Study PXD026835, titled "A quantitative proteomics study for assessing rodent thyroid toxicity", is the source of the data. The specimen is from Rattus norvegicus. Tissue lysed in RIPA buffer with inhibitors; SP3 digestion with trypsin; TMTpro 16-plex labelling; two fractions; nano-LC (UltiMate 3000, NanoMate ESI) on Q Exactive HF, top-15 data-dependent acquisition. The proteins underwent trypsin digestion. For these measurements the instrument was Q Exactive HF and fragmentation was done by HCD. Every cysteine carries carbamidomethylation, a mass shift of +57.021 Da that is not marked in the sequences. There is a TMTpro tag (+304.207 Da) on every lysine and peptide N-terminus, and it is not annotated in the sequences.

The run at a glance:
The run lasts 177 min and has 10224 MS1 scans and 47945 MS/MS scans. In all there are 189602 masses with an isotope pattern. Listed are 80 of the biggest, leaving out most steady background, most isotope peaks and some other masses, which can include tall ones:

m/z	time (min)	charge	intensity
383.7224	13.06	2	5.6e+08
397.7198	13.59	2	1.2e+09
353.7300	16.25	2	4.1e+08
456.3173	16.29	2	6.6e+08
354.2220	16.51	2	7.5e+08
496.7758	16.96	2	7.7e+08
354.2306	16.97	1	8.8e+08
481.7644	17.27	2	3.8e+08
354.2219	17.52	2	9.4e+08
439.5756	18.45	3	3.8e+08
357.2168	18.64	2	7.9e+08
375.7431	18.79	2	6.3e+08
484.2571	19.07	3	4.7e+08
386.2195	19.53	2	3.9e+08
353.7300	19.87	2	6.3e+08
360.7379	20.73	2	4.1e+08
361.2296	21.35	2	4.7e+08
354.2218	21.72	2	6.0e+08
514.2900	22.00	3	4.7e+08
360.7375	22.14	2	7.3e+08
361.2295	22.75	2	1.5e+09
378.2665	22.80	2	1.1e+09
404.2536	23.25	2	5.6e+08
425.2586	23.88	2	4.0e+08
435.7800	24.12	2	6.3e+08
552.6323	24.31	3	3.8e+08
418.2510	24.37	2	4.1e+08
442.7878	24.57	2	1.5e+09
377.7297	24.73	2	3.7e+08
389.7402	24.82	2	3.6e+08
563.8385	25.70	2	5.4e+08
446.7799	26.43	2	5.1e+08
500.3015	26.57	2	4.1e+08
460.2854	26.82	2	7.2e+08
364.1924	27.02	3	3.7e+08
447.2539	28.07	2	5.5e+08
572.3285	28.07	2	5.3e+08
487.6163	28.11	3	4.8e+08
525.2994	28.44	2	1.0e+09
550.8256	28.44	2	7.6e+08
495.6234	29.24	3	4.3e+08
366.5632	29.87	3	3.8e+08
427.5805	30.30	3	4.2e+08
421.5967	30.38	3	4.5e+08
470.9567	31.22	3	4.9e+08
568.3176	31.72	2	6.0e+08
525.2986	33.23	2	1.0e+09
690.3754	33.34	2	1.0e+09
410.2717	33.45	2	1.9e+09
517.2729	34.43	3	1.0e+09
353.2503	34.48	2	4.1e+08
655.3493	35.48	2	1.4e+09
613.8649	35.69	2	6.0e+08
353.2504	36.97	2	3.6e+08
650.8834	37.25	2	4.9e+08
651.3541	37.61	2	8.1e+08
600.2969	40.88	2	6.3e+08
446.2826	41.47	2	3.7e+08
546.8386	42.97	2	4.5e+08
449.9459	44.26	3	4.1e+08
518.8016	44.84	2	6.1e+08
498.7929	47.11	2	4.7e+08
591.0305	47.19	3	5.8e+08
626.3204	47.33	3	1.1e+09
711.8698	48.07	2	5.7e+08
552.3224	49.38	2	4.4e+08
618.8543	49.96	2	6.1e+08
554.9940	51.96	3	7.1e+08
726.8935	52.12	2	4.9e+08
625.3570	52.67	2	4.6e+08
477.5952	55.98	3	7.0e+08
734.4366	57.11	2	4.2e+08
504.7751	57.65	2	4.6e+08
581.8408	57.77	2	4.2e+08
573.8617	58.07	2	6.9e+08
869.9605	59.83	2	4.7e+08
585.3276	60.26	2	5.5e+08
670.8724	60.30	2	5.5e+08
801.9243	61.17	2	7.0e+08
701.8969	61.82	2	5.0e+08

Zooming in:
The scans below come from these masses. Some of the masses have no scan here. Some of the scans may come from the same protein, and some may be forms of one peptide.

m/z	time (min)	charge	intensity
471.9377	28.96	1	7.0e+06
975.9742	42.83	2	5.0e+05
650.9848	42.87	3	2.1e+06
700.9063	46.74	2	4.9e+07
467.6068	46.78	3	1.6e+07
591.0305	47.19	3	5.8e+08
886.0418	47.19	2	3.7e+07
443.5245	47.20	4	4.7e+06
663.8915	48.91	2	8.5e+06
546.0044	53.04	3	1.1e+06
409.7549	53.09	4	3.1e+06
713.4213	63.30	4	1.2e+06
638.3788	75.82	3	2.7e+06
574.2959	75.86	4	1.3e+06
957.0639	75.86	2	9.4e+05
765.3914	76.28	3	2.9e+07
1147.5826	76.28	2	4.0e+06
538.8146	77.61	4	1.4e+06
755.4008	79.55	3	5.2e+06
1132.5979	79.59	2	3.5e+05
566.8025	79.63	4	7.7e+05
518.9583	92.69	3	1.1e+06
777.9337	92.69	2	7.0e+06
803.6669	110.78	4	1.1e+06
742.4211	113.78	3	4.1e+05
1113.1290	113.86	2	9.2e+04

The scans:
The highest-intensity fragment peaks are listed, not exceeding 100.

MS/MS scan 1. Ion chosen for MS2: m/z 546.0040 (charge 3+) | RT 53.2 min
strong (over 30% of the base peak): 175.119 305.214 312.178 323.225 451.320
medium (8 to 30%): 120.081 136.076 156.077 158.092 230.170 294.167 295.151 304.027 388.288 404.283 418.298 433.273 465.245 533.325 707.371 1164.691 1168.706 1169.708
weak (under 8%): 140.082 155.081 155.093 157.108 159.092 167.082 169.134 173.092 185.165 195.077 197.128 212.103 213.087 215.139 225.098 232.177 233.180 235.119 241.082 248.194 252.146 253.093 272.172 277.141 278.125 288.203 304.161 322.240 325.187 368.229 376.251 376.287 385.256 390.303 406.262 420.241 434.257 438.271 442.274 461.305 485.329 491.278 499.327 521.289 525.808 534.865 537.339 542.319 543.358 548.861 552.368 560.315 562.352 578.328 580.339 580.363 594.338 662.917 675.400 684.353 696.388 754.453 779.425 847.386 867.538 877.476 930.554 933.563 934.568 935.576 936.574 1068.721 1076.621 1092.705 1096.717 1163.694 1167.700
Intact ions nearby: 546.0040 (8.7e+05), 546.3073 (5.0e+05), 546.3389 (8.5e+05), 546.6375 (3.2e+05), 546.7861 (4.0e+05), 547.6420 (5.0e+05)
Peak assignments: y1 = 175.119, y2 = 312.178, y10 = 1076.621, b1 = 404.283, b7^2+ = 499.327, b8 = 1096.717, b8^2+ = 548.861, b10^2+ = 662.917, y1-H2O = 157.108, y1-NH3 = 158.092, y2-H2O = 294.167, y2-NH3 = 295.151, b2-NH3 = 543.358, b5-NH3 = 754.453, b6-NH3 = 867.538, a1 = 376.287, a8 = 1068.721, PGG internal = 212.103, PGGL internal = 325.187, PGGLL internal = 438.271, VIDH internal = 465.245, PGGLLV internal = 537.339, intact tag = 305.214
Assignment: VRPGGLLVIDHR [99%]
Source protein: Glycine N-methyltransferase (Gnmt, P13255)

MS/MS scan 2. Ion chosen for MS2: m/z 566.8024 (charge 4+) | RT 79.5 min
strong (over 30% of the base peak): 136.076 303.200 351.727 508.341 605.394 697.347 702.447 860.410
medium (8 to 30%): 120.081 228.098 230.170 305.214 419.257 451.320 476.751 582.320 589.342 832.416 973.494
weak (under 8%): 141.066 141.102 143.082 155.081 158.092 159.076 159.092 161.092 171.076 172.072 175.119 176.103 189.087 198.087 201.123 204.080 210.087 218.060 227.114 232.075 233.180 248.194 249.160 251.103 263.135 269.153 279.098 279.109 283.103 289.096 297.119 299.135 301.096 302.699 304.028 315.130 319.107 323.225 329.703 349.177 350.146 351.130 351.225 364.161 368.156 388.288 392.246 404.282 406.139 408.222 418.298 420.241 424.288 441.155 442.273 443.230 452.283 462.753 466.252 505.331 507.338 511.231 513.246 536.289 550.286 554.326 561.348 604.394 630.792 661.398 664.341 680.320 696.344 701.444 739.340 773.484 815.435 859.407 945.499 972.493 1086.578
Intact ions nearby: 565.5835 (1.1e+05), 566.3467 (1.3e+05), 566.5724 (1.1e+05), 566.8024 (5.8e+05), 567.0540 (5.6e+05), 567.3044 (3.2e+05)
Peak assignments: y1 = 451.320, y2 = 508.341, y3 = 605.394, y3^2+ = 303.200, y4 = 702.447, y4^2+ = 351.727, y5 = 773.484, b1 = 419.257, b2 = 582.320, b3 = 697.347, b4 = 860.410, b5 = 973.494, b6 = 1086.578, b3-NH3 = 680.320, a2 = 554.326, a4 = 832.416, a5 = 945.499, TG-H2O internal = 141.066, PG internal = 155.081, TG internal = 159.076, ST-CO internal = 161.092, ST-H2O internal = 171.076, ST internal = 189.087, LS internal = 201.123, CA-CO internal = 204.080, GC internal = 218.060, CA internal = 232.075, YD-CO internal = 251.103, YD internal = 279.098, GCA internal = 289.096, TGC-H2O internal = 301.096, TGC internal = 319.107, STGC internal = 406.139, imm Y = 136.076, intact tag = 305.214
Assignment: NYDYILSTGCAPPGK [99%]
Source protein: Glycine N-methyltransferase (Gnmt, P13255)

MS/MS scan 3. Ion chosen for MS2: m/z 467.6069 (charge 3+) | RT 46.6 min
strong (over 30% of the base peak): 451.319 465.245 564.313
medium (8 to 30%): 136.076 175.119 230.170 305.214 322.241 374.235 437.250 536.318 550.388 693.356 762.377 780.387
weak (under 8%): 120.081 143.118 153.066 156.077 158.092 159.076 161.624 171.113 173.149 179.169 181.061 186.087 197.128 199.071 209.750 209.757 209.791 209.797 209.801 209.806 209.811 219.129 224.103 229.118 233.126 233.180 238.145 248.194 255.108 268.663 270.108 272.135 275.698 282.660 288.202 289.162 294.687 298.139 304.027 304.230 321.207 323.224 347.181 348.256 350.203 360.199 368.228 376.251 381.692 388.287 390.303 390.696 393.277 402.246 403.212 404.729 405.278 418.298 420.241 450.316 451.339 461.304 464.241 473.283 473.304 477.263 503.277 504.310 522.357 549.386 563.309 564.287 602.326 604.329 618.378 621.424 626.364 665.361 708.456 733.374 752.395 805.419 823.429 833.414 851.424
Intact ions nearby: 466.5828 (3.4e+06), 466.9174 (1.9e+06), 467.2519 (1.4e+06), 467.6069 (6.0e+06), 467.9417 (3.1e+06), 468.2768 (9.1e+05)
Peak assignments: y1 = 451.319, y2 = 550.388, y2^2+ = 275.698, y3 = 621.424, y4 = 708.456, b1 = 465.245, b2 = 564.313, b3 = 693.356, b4 = 780.387, b5 = 851.424, b4-H2O = 762.377, b5-H2O = 833.414, a1 = 437.250, a2 = 536.318, a3 = 665.361, a4 = 752.395, a5 = 823.429, AV-CO internal = 143.118, SA internal = 159.076, AV internal = 171.113, VE internal = 229.118, intact tag = 305.214
Assignment: CVESAVK [99%]
Source protein: Glutathione S-transferase alpha-3 (Gsta3, P04904)

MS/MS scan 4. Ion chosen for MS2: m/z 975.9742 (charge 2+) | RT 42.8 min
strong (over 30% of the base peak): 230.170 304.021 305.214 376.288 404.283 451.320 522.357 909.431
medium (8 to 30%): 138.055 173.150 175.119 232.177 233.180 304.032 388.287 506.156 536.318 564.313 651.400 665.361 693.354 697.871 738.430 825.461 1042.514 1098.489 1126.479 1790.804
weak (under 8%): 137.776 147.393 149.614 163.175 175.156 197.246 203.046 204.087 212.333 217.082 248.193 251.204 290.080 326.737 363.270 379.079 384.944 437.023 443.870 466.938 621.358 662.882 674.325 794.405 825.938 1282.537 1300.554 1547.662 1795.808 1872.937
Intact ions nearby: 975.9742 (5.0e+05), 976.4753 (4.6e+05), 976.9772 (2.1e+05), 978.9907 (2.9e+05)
Peak assignments: y1 = 451.320, y2 = 522.357, y3 = 651.400, y4 = 738.430, y5 = 825.461, y7 = 1042.514, y11 = 1547.662, b1 = 404.283, b2 = 564.313, b3 = 693.354, b4 = 794.405, b5 = 909.431, b7 = 1126.479, b9 = 1300.554, b9-H2O = 1282.537, a1 = 376.288, a2 = 536.318, a3 = 665.361, a7 = 1098.489, TD internal = 217.082, CE internal = 290.080, CETD internal = 506.156, intact tag = 305.214
Assignment: VCETDGCSSEAK [99%]
Source protein: Methionine aminopeptidase (Metap1, D3ZE72)

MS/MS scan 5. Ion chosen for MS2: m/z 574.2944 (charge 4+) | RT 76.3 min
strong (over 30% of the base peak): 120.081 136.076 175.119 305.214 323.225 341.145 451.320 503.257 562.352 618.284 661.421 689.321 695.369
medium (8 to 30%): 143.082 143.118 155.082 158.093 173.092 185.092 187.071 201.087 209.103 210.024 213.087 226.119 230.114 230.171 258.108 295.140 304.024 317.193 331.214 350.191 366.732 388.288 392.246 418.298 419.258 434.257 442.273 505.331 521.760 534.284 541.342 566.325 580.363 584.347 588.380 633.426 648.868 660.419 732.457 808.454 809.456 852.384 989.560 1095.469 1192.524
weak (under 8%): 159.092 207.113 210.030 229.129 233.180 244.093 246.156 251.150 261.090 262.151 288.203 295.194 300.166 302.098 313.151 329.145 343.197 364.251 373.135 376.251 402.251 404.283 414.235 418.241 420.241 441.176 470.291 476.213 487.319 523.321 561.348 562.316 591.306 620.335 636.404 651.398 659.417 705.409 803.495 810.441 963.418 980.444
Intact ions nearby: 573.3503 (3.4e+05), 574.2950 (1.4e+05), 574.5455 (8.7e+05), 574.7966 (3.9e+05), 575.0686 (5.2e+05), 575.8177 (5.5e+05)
Peak assignments: y1 = 175.119, y2 = 246.156, y3 = 317.193, y5 = 503.257, y6 = 618.284, y7 = 689.321, y8 = 852.384, y9 = 980.444, y10 = 1095.469, y11 = 1192.524, b1 = 392.246, b2 = 505.331, b3 = 562.352, b4 = 661.421, b5 = 732.457, b6 = 803.495, b8 = 989.560, y1-NH3 = 158.093, y2-NH3 = 229.129, y3-NH3 = 300.166, y9-NH3 = 963.418, b2-H2O = 487.319, a1 = 364.251, a4 = 633.426, ADG internal = 244.093, AEG internal = 258.108, DGE internal = 302.098, AAEG internal = 329.145, PDQ internal = 341.145, ADGE internal = 373.135, imm Y = 136.076, intact tag = 305.214
Assignment: SLGVAAEGIPDQYADGEAAR [99%]
Source protein: Glycine N-methyltransferase (Gnmt, P13255)

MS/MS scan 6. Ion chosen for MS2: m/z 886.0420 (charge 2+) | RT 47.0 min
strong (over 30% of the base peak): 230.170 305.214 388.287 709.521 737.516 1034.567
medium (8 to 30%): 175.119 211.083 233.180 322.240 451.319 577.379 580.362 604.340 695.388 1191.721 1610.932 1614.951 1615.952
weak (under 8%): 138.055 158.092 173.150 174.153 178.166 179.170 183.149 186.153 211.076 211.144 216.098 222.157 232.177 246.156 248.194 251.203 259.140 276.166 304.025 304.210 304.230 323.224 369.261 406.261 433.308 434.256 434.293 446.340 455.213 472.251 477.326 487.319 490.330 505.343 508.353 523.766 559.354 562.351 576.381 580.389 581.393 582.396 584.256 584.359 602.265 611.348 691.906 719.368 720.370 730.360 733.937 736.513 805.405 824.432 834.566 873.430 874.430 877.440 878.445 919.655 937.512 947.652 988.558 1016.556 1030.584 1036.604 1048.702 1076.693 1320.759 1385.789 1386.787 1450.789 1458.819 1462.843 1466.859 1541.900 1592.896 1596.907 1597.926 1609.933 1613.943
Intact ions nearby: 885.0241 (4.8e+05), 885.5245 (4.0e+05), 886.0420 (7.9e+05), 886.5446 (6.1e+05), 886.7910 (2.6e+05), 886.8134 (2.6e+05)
Peak assignments: y1 = 451.319, y2 = 580.362, y3 = 695.388, y4 = 824.432, y5 = 937.512, y6 = 1034.567, b1 = 737.516, b2 = 834.566, b3 = 947.652, b4 = 1076.693, b5 = 1191.721, b6 = 1320.759, y1-H2O = 433.308, y1-NH3 = 434.293, y2-H2O = 562.351, y6-H2O = 1016.556, a1 = 709.521, a3 = 919.655, a4 = 1048.702, PL-CO internal = 183.149, PL internal = 211.144, PLED internal = 455.213, PLEDE internal = 584.256, intact tag = 305.214
Assignment: KPLEDEK [99%]
Source protein: Glutathione S-transferase alpha-3 (Gsta3, P04904)

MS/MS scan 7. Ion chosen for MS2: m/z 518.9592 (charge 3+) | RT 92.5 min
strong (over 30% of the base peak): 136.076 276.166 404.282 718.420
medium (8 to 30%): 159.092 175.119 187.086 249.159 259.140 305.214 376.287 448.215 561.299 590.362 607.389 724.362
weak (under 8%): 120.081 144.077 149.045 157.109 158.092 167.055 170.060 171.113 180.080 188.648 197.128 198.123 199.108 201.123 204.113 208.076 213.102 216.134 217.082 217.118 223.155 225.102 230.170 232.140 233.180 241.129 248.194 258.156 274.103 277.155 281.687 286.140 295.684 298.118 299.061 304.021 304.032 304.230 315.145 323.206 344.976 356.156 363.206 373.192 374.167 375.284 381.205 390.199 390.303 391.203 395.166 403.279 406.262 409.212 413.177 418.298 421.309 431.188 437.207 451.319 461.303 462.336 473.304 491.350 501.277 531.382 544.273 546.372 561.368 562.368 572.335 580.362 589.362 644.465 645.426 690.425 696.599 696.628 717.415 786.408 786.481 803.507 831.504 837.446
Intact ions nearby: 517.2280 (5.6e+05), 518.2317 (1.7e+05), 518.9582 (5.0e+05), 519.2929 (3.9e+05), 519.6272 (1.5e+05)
Peak assignments: y1 = 175.119, y2 = 276.166, y4 = 448.215, y5 = 561.299, y6 = 724.362, y7 = 837.446, b1 = 404.282, b2 = 590.362, b3 = 718.420, b4 = 831.504, y1-H2O = 157.109, y1-NH3 = 158.092, y2-H2O = 258.156, y2-NH3 = 259.140, y3-NH3 = 374.167, y4-NH3 = 431.188, y5-NH3 = 544.273, a1 = 376.287, a2 = 562.368, a3 = 690.425, a4 = 803.507, IG internal = 171.113, DT internal = 217.082, LY-CO internal = 249.159, GDT internal = 274.103, LY internal = 277.155, IGD internal = 286.140, WQ internal = 315.145, imm Y = 136.076, imm W = 159.092, intact tag = 305.214
Assignment: VWQLYIGDTR [99%]
Source protein: Glycine N-methyltransferase (Gnmt, P13255)

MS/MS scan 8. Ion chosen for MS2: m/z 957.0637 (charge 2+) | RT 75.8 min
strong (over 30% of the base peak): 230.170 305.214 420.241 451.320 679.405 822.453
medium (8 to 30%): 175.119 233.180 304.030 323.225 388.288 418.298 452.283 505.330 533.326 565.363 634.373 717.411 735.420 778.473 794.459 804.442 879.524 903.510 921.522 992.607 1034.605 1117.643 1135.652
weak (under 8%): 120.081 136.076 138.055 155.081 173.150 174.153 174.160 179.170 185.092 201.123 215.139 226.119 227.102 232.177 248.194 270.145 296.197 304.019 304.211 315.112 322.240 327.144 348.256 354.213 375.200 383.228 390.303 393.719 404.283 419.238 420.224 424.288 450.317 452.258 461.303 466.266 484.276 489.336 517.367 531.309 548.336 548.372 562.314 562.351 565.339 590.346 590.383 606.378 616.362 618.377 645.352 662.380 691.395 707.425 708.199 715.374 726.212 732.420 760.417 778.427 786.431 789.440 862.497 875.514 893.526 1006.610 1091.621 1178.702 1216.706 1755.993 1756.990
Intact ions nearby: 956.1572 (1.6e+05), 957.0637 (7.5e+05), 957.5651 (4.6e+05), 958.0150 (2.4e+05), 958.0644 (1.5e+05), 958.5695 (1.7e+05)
Peak assignments: y1 = 451.320, y2 = 565.363, y3 = 679.405, y4 = 778.473, y5 = 879.524, y6 = 992.607, y8 = 1178.702, b1 = 420.241, b2 = 533.326, b3 = 634.373, b4 = 735.420, b5 = 822.453, b6 = 921.522, b7 = 1034.605, b8 = 1135.652, y2-NH3 = 548.336, y3-NH3 = 662.380, y5-NH3 = 862.497, b3-H2O = 616.362, b4-H2O = 717.411, b5-H2O = 804.442, b6-H2O = 903.510, b8-H2O = 1117.643, b9-H2O = 1216.706, a2 = 505.330, a3 = 606.378, a4 = 707.425, a5 = 794.459, a6 = 893.526, a7 = 1006.610, TV internal = 201.123, IT internal = 215.139, intact tag = 305.214
Assignment: DITTSVLTVNNK [99%]
Source protein: Glycine N-methyltransferase (Gnmt, P13255)

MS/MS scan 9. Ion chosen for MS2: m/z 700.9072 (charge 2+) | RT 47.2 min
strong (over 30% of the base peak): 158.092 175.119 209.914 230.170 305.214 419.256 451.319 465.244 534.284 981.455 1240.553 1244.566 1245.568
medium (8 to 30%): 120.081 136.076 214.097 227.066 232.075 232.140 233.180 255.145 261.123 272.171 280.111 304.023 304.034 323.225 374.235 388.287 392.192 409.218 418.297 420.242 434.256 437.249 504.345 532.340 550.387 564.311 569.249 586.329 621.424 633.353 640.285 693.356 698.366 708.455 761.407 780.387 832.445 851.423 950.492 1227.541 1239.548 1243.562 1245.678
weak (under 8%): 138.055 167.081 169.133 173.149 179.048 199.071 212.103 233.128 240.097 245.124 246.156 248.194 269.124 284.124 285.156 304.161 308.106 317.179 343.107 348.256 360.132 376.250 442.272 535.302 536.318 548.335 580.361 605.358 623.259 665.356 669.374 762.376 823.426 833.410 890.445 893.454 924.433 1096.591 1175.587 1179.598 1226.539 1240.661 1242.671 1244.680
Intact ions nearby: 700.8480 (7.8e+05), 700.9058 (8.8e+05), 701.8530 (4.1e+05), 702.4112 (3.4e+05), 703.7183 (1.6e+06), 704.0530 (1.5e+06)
Same neutral mass as scan 3, in a different charge state. Recurring here: scan 3's b2, b3, b4, b5, y1, y2, y3 and y4.
Peak assignments: y1 = 451.319, y2 = 550.387, y3 = 621.424, y4 = 708.455, y5^2+ = 419.256, b1 = 465.244, b2 = 564.311, b3 = 693.356, b4 = 780.387, b5 = 851.423, b6 = 950.492, b4-H2O = 762.376, b5-H2O = 833.410, a1 = 437.249, a2 = 536.318, a3 = 665.356, a5 = 823.426, intact tag = 305.214
Assignment: CVESAVK [99%]
Source protein: Glutathione S-transferase alpha-3 (Gsta3, P04904)
Another precursor seems to contribute: DGGVQACFSR, charge 2, m/z 700.85; its peaks: y1 = 175.119, y3 = 409.218, b3 = 534.284, y4 = 569.249, b4 = 633.353, y5 = 640.285, b5 = 761.407, b6 = 832.445, y8 = 924.433, y9 = 981.455

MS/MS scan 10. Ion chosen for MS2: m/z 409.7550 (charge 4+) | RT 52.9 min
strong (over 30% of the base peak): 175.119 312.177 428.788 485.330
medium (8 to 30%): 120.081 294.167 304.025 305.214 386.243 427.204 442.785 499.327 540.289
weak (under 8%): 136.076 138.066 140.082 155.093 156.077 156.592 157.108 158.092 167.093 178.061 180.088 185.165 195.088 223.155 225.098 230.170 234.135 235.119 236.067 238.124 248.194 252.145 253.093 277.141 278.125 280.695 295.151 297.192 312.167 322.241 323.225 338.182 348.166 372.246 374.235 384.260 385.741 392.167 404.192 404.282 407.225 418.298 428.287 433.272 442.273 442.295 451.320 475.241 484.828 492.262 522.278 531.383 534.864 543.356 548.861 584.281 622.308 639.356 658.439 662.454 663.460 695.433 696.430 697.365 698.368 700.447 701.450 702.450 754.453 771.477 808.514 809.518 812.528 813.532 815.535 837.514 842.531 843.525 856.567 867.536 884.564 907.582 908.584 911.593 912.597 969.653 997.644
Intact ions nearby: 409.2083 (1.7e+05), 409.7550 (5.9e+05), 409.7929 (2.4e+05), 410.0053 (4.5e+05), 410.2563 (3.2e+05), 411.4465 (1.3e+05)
Same neutral mass as scan 1, in a different charge state and at about the same time. The peaks in common include that scan's b1, b7^2+, b8^2+, y1 and y2.
Peak assignments: y1 = 175.119, y2 = 312.177, y2^2+ = 156.592, y3 = 427.204, y4 = 540.289, y5 = 639.356, b1 = 404.282, b2^2+ = 280.695, b5 = 771.477, b5^2+ = 386.243, b6 = 884.564, b6^2+ = 442.785, b7 = 997.644, b7^2+ = 499.327, b8^2+ = 548.861, y1-H2O = 157.108, y1-NH3 = 158.092, y2-H2O = 294.167, y2-NH3 = 295.151, y4-H2O = 522.278, b2-NH3 = 543.356, b5-NH3 = 754.453, b6-NH3 = 867.536, a6 = 856.567, a7 = 969.653, DH-CO internal = 225.098, DH internal = 253.093, intact tag = 305.214
Assignment: VRPGGLLVIDHR [99%]
Source protein: Glycine N-methyltransferase (Gnmt, P13255)

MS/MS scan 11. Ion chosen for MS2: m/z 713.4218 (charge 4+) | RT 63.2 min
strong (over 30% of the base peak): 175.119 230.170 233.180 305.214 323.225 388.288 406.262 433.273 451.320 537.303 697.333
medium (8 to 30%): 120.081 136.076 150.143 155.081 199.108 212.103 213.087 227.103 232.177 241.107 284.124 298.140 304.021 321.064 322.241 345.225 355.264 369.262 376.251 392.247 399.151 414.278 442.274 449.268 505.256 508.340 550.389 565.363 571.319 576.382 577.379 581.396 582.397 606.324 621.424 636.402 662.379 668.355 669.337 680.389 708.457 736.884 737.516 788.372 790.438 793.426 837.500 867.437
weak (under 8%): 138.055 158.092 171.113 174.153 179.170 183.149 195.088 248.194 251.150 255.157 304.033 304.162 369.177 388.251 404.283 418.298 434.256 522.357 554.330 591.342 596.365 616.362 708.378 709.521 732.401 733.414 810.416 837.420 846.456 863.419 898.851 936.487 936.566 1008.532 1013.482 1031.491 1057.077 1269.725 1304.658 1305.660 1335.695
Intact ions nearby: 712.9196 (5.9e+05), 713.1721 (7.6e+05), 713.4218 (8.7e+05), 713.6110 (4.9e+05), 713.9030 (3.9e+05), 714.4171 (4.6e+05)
Peak assignments: y1 = 451.320, y2 = 550.389, y3 = 621.424, y4 = 708.457, y5 = 837.500, y6 = 936.566, b1 = 737.516, b1^2+ = 369.262, b5^2+ = 596.365, a1 = 709.521, intact tag = 305.214
Assignment: KPLEDEKCVESAVK selected as M+2 [99%]
Source protein: Glutathione S-transferase alpha-3 (Gsta3, P04904)

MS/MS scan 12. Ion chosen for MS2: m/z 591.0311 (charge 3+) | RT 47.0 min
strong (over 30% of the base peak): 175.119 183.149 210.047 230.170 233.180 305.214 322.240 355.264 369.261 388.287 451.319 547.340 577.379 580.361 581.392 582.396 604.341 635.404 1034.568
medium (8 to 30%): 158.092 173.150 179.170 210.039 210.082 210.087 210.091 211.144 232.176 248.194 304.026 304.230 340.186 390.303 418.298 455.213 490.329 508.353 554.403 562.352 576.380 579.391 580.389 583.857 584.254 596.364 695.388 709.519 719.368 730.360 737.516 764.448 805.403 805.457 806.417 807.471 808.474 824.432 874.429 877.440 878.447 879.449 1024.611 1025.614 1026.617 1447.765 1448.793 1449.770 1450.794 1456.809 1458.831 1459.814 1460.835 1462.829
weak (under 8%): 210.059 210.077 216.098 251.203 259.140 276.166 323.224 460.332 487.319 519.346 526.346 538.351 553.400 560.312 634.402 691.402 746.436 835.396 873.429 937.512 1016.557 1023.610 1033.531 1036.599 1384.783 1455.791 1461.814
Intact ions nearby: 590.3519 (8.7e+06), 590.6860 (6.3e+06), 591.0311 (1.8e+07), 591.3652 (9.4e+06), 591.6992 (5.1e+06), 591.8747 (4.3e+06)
Same neutral mass as scan 6, in a different charge state and at about the same time. The peaks in common include that scan's b1, y1, y2, y3, y4, y5 and y6.
Peak assignments: y1 = 451.319, y2 = 580.361, y3 = 695.388, y4 = 824.432, y5 = 937.512, y6 = 1034.568, b1 = 737.516, b1^2+ = 369.261, b5^2+ = 596.364, y2-H2O = 562.352, y4-H2O = 806.417, y6-H2O = 1016.557, a1 = 709.519, intact tag = 305.214
Assignment: KPLEDEK [99%]
Source protein: Glutathione S-transferase alpha-3 (Gsta3, P04904)

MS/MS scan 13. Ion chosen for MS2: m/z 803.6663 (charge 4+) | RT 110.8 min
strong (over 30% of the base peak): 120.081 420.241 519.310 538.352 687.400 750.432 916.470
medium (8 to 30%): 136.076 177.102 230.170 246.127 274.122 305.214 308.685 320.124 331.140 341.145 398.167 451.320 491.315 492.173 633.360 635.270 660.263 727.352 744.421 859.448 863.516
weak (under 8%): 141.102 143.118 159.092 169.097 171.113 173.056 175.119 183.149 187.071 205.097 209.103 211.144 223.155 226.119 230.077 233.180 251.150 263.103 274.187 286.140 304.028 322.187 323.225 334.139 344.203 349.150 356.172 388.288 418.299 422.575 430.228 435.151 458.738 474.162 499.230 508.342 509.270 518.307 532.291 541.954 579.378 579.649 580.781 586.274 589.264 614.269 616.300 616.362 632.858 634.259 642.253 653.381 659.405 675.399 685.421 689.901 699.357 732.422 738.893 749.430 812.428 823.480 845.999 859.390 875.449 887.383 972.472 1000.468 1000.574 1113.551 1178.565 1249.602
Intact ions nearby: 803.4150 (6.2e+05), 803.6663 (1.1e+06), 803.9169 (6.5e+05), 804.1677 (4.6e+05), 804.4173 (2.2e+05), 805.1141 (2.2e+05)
Peak assignments: y1 = 451.320, y2 = 538.352, y3 = 653.381, y4 = 750.432, y5 = 863.516, y6 = 1000.574, y11^2+ = 738.893, y13^2+ = 875.449, b1 = 420.241, b2 = 519.310, b3 = 616.362, b4 = 687.400, b5 = 744.421, b6 = 859.448, b7 = 916.470, b9 = 1178.565, b10 = 1249.602, y4-H2O = 732.422, a2 = 491.315, a4 = 659.405, PA-CO internal = 141.102, AV-CO internal = 143.118, PA internal = 169.097, AV internal = 171.113, GD internal = 173.056, GF-CO internal = 177.102, LP-CO internal = 183.149, DA internal = 187.071, GF internal = 205.097, AH internal = 209.103, LP internal = 211.144, HL-CO internal = 223.155, PAG internal = 226.119, GDG internal = 230.077, IC-CO internal = 246.127, HL internal = 251.150, FD internal = 263.103, IC internal = 274.122, DAV internal = 286.140, DGF internal = 320.124, AHL internal = 322.187, NSF-H2O internal = 331.140, FDA internal = 334.139, PAGD internal = 341.145, NSF internal = 349.150, FAH internal = 356.172, PAGDG internal = 398.167, DGFD internal = 435.151, imm F = 120.081, intact tag = 305.214
Assignment: DVPAGDGFDAVICLGNSFAHLPDSK selected as M+1 [99%]
Source protein: Glycine N-methyltransferase (Gnmt, P13255)

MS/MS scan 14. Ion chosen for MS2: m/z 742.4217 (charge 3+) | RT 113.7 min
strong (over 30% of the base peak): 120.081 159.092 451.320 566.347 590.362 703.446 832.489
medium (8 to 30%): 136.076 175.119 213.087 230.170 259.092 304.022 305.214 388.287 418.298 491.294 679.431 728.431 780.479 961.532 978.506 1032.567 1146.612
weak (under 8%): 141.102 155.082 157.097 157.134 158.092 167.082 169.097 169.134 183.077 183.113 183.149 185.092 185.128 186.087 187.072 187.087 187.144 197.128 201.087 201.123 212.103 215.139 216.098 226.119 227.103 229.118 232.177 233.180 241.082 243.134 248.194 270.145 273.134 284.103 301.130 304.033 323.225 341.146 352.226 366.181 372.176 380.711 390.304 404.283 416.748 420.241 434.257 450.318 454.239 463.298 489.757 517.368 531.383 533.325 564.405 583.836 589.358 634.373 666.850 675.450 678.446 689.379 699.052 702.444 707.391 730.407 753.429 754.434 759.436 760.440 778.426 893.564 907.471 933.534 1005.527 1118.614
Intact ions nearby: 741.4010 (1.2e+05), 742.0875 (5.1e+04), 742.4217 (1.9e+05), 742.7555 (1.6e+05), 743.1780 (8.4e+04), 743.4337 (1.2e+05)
Peak assignments: y1 = 451.320, y2 = 566.347, y3 = 679.431, y4 = 780.479, y5 = 893.564, b1 = 491.294, b2 = 590.362, b3 = 703.446, b4 = 832.489, b5 = 961.532, b6 = 1032.567, b7 = 1146.612, a1 = 463.298, a3 = 675.450, a5 = 933.534, a7 = 1118.614, AN-CO internal = 158.092, EA-H2O internal = 183.077, AN internal = 186.087, LT-CO internal = 187.144, LT-H2O internal = 197.128, EA internal = 201.087, LD-CO internal = 201.123, LT internal = 215.139, LD internal = 229.118, EE-H2O internal = 241.082, IE internal = 243.134, EE internal = 259.092, NW-CO internal = 273.134, NW internal = 301.130, IEE internal = 372.176, imm W = 159.092, intact tag = 305.214
Assignment: WVIEEANWLTLDK [99%]
Source protein: Glycine N-methyltransferase (Gnmt, P13255)

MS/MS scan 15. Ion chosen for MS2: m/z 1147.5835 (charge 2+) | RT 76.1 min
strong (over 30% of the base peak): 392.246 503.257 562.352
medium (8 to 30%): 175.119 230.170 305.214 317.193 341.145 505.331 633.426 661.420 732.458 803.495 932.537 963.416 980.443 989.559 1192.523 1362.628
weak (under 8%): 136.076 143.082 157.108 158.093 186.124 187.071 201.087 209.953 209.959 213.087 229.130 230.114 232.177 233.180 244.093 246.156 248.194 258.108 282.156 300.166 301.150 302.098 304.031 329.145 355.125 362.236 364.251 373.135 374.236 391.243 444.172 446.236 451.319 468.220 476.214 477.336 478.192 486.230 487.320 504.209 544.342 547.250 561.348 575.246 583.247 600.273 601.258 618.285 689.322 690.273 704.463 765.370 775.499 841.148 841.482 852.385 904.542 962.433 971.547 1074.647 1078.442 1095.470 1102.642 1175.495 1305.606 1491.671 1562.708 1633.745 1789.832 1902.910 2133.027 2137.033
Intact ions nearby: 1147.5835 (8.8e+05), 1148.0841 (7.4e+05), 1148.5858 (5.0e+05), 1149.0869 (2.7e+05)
Same neutral mass as scan 5, in a different charge state and at about the same time. The peaks in common include scan 5's y3, y5, y6, y7, y8, y9, y10 and y11.
Peak assignments: y1 = 175.119, y2 = 246.156, y3 = 317.193, y4 = 446.236, y5 = 503.257, y6 = 618.285, y7 = 689.322, y8 = 852.385, y9 = 980.443, y10 = 1095.470, y11 = 1192.523, y12 = 1305.606, y13 = 1362.628, y14 = 1491.671, y15 = 1562.708, y16 = 1633.745, y18 = 1789.832, y19 = 1902.910, b1 = 392.246, b2 = 505.331, b3 = 562.352, b4 = 661.420, b5 = 732.458, b6 = 803.495, b7 = 932.537, b8 = 989.559, b9 = 1102.642, y1-H2O = 157.108, y1-NH3 = 158.093, y2-NH3 = 229.130, y3-NH3 = 300.166, y5-NH3 = 486.230, y6-H2O = 600.273, y6-NH3 = 601.258, y9-H2O = 962.433, y9-NH3 = 963.416, y10-NH3 = 1078.442, y11-NH3 = 1175.495, b2-H2O = 487.320, b3-H2O = 544.342, b8-H2O = 971.547, a1 = 364.251, a2 = 477.336, a4 = 633.426, a5 = 704.463, a6 = 775.499, a7 = 904.542, a9 = 1074.647, AA internal = 143.082, EG internal = 187.071, AE internal = 201.087, PD internal = 213.087, DQ internal = 244.093, AEG internal = 258.108, DGE internal = 302.098, AAEG internal = 329.145, PDQ internal = 341.145, ADGE internal = 373.135, DQYA internal = 478.192, PDQY internal = 504.209, PDQYA internal = 575.246, PDQYAD internal = 690.273, imm Y = 136.076, intact tag = 305.214
Assignment: SLGVAAEGIPDQYADGEAAR [99%]
Source protein: Glycine N-methyltransferase (Gnmt, P13255)

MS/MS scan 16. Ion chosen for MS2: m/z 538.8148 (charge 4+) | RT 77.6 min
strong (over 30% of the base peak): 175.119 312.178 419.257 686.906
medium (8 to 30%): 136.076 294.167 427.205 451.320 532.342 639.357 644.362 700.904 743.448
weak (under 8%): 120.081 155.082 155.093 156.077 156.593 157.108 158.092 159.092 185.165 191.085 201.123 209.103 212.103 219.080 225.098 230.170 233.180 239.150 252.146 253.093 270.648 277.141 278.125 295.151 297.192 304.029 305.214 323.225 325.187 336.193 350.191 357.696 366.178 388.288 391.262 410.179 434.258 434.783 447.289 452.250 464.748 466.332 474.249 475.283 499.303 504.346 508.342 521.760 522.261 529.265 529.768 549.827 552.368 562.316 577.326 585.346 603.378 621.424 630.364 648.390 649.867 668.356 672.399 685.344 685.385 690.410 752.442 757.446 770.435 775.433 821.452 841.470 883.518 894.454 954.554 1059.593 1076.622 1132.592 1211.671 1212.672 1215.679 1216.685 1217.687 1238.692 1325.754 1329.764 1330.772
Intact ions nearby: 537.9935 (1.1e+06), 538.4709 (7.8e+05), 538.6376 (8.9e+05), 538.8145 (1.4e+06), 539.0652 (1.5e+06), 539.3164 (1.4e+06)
Against scan 10, the neutral mass is about 516.24 Da heavier. Recurring here: scan 10's y1, y2, y2^2+, y3 and y5. Shifted by that mass, divided by the ion's charge: that scan's b5^2+ to 644.362 (b10^2+ here), b6^2+ to 700.904 (b11^2+ here), b7^2+ to 757.446 (b12^2+ here).
Peak assignments: y1 = 175.119, y2 = 312.178, y2^2+ = 156.593, y3 = 427.205, y4^2+ = 270.648, y5 = 639.357, y6 = 752.442, y14^2+ = 775.433, b1 = 419.257, b2 = 532.342, b3 = 603.378, b4 = 690.410, b5 = 821.452, b7 = 1076.622, b10^2+ = 644.362, b11^2+ = 700.904, b12^2+ = 757.446, y1-H2O = 157.108, y1-NH3 = 158.092, y2-H2O = 294.167, y2-NH3 = 295.151, y3-NH3 = 410.179, b4-H2O = 672.399, b7-NH3 = 1059.593, a1 = 391.262, a2 = 504.346, PG internal = 155.082, SM-CO internal = 191.085, PGG internal = 212.103, SM internal = 219.080, DH-CO internal = 225.098, DH internal = 253.093, PGGL internal = 325.187, IDH internal = 366.178, SMVR internal = 474.249, intact tag = 305.214
Assignment: NIASMVRPGGLLVIDHR [99%]
Source protein: Glycine N-methyltransferase (Gnmt, P13255)

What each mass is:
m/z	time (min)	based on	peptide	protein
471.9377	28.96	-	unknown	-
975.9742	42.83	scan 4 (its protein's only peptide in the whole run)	VCETDGCSSEAK	Metap1 (rests on one peptide)
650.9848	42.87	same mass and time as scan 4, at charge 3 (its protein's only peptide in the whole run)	VCETDGCSSEAK	Metap1 (rests on one peptide)
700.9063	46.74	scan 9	CVESAVK	Gsta3
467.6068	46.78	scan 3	CVESAVK	Gsta3
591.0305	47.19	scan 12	KPLEDEK	Gsta3
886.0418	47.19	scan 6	KPLEDEK	Gsta3
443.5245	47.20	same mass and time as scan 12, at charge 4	KPLEDEK	Gsta3
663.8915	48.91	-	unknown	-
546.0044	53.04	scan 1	VRPGGLLVIDHR	Gnmt
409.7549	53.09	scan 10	VRPGGLLVIDHR	Gnmt
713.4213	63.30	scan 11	KPLEDEKCVESAVK selected as M+2	Gsta3
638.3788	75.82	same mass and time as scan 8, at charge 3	DITTSVLTVNNK	Gnmt
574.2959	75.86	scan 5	SLGVAAEGIPDQYADGEAAR	Gnmt
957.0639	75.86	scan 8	DITTSVLTVNNK	Gnmt
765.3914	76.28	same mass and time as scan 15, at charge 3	SLGVAAEGIPDQYADGEAAR	Gnmt
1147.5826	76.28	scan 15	SLGVAAEGIPDQYADGEAAR	Gnmt
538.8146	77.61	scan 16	NIASMVRPGGLLVIDHR	Gnmt
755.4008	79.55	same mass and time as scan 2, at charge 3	NYDYILSTGCAPPGK	Gnmt
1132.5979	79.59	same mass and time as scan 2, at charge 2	NYDYILSTGCAPPGK	Gnmt
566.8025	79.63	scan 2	NYDYILSTGCAPPGK	Gnmt
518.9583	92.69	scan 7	VWQLYIGDTR	Gnmt
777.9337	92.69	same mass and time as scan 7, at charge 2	VWQLYIGDTR	Gnmt
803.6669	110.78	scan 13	DVPAGDGFDAVICLGNSFAHLPDSK selected as M+1	Gnmt
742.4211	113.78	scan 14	WVIEEANWLTLDK	Gnmt
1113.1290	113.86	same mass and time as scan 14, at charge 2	WVIEEANWLTLDK	Gnmt

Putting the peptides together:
- Scans 1, 2, 5, 7, 8, 10, 13, 14, 15 and 16: 8 peptides of Glycine N-methyltransferase (Gnmt, P13255). These scans cover residues 10-39, 111-148, 160-191 and 202-213 of its 293 residues.
- Scans 3, 6, 9, 11 and 12: 3 peptides of Glutathione S-transferase alpha-3 (Gsta3, P04904). These scans cover residues 205-218 of its 221 residues.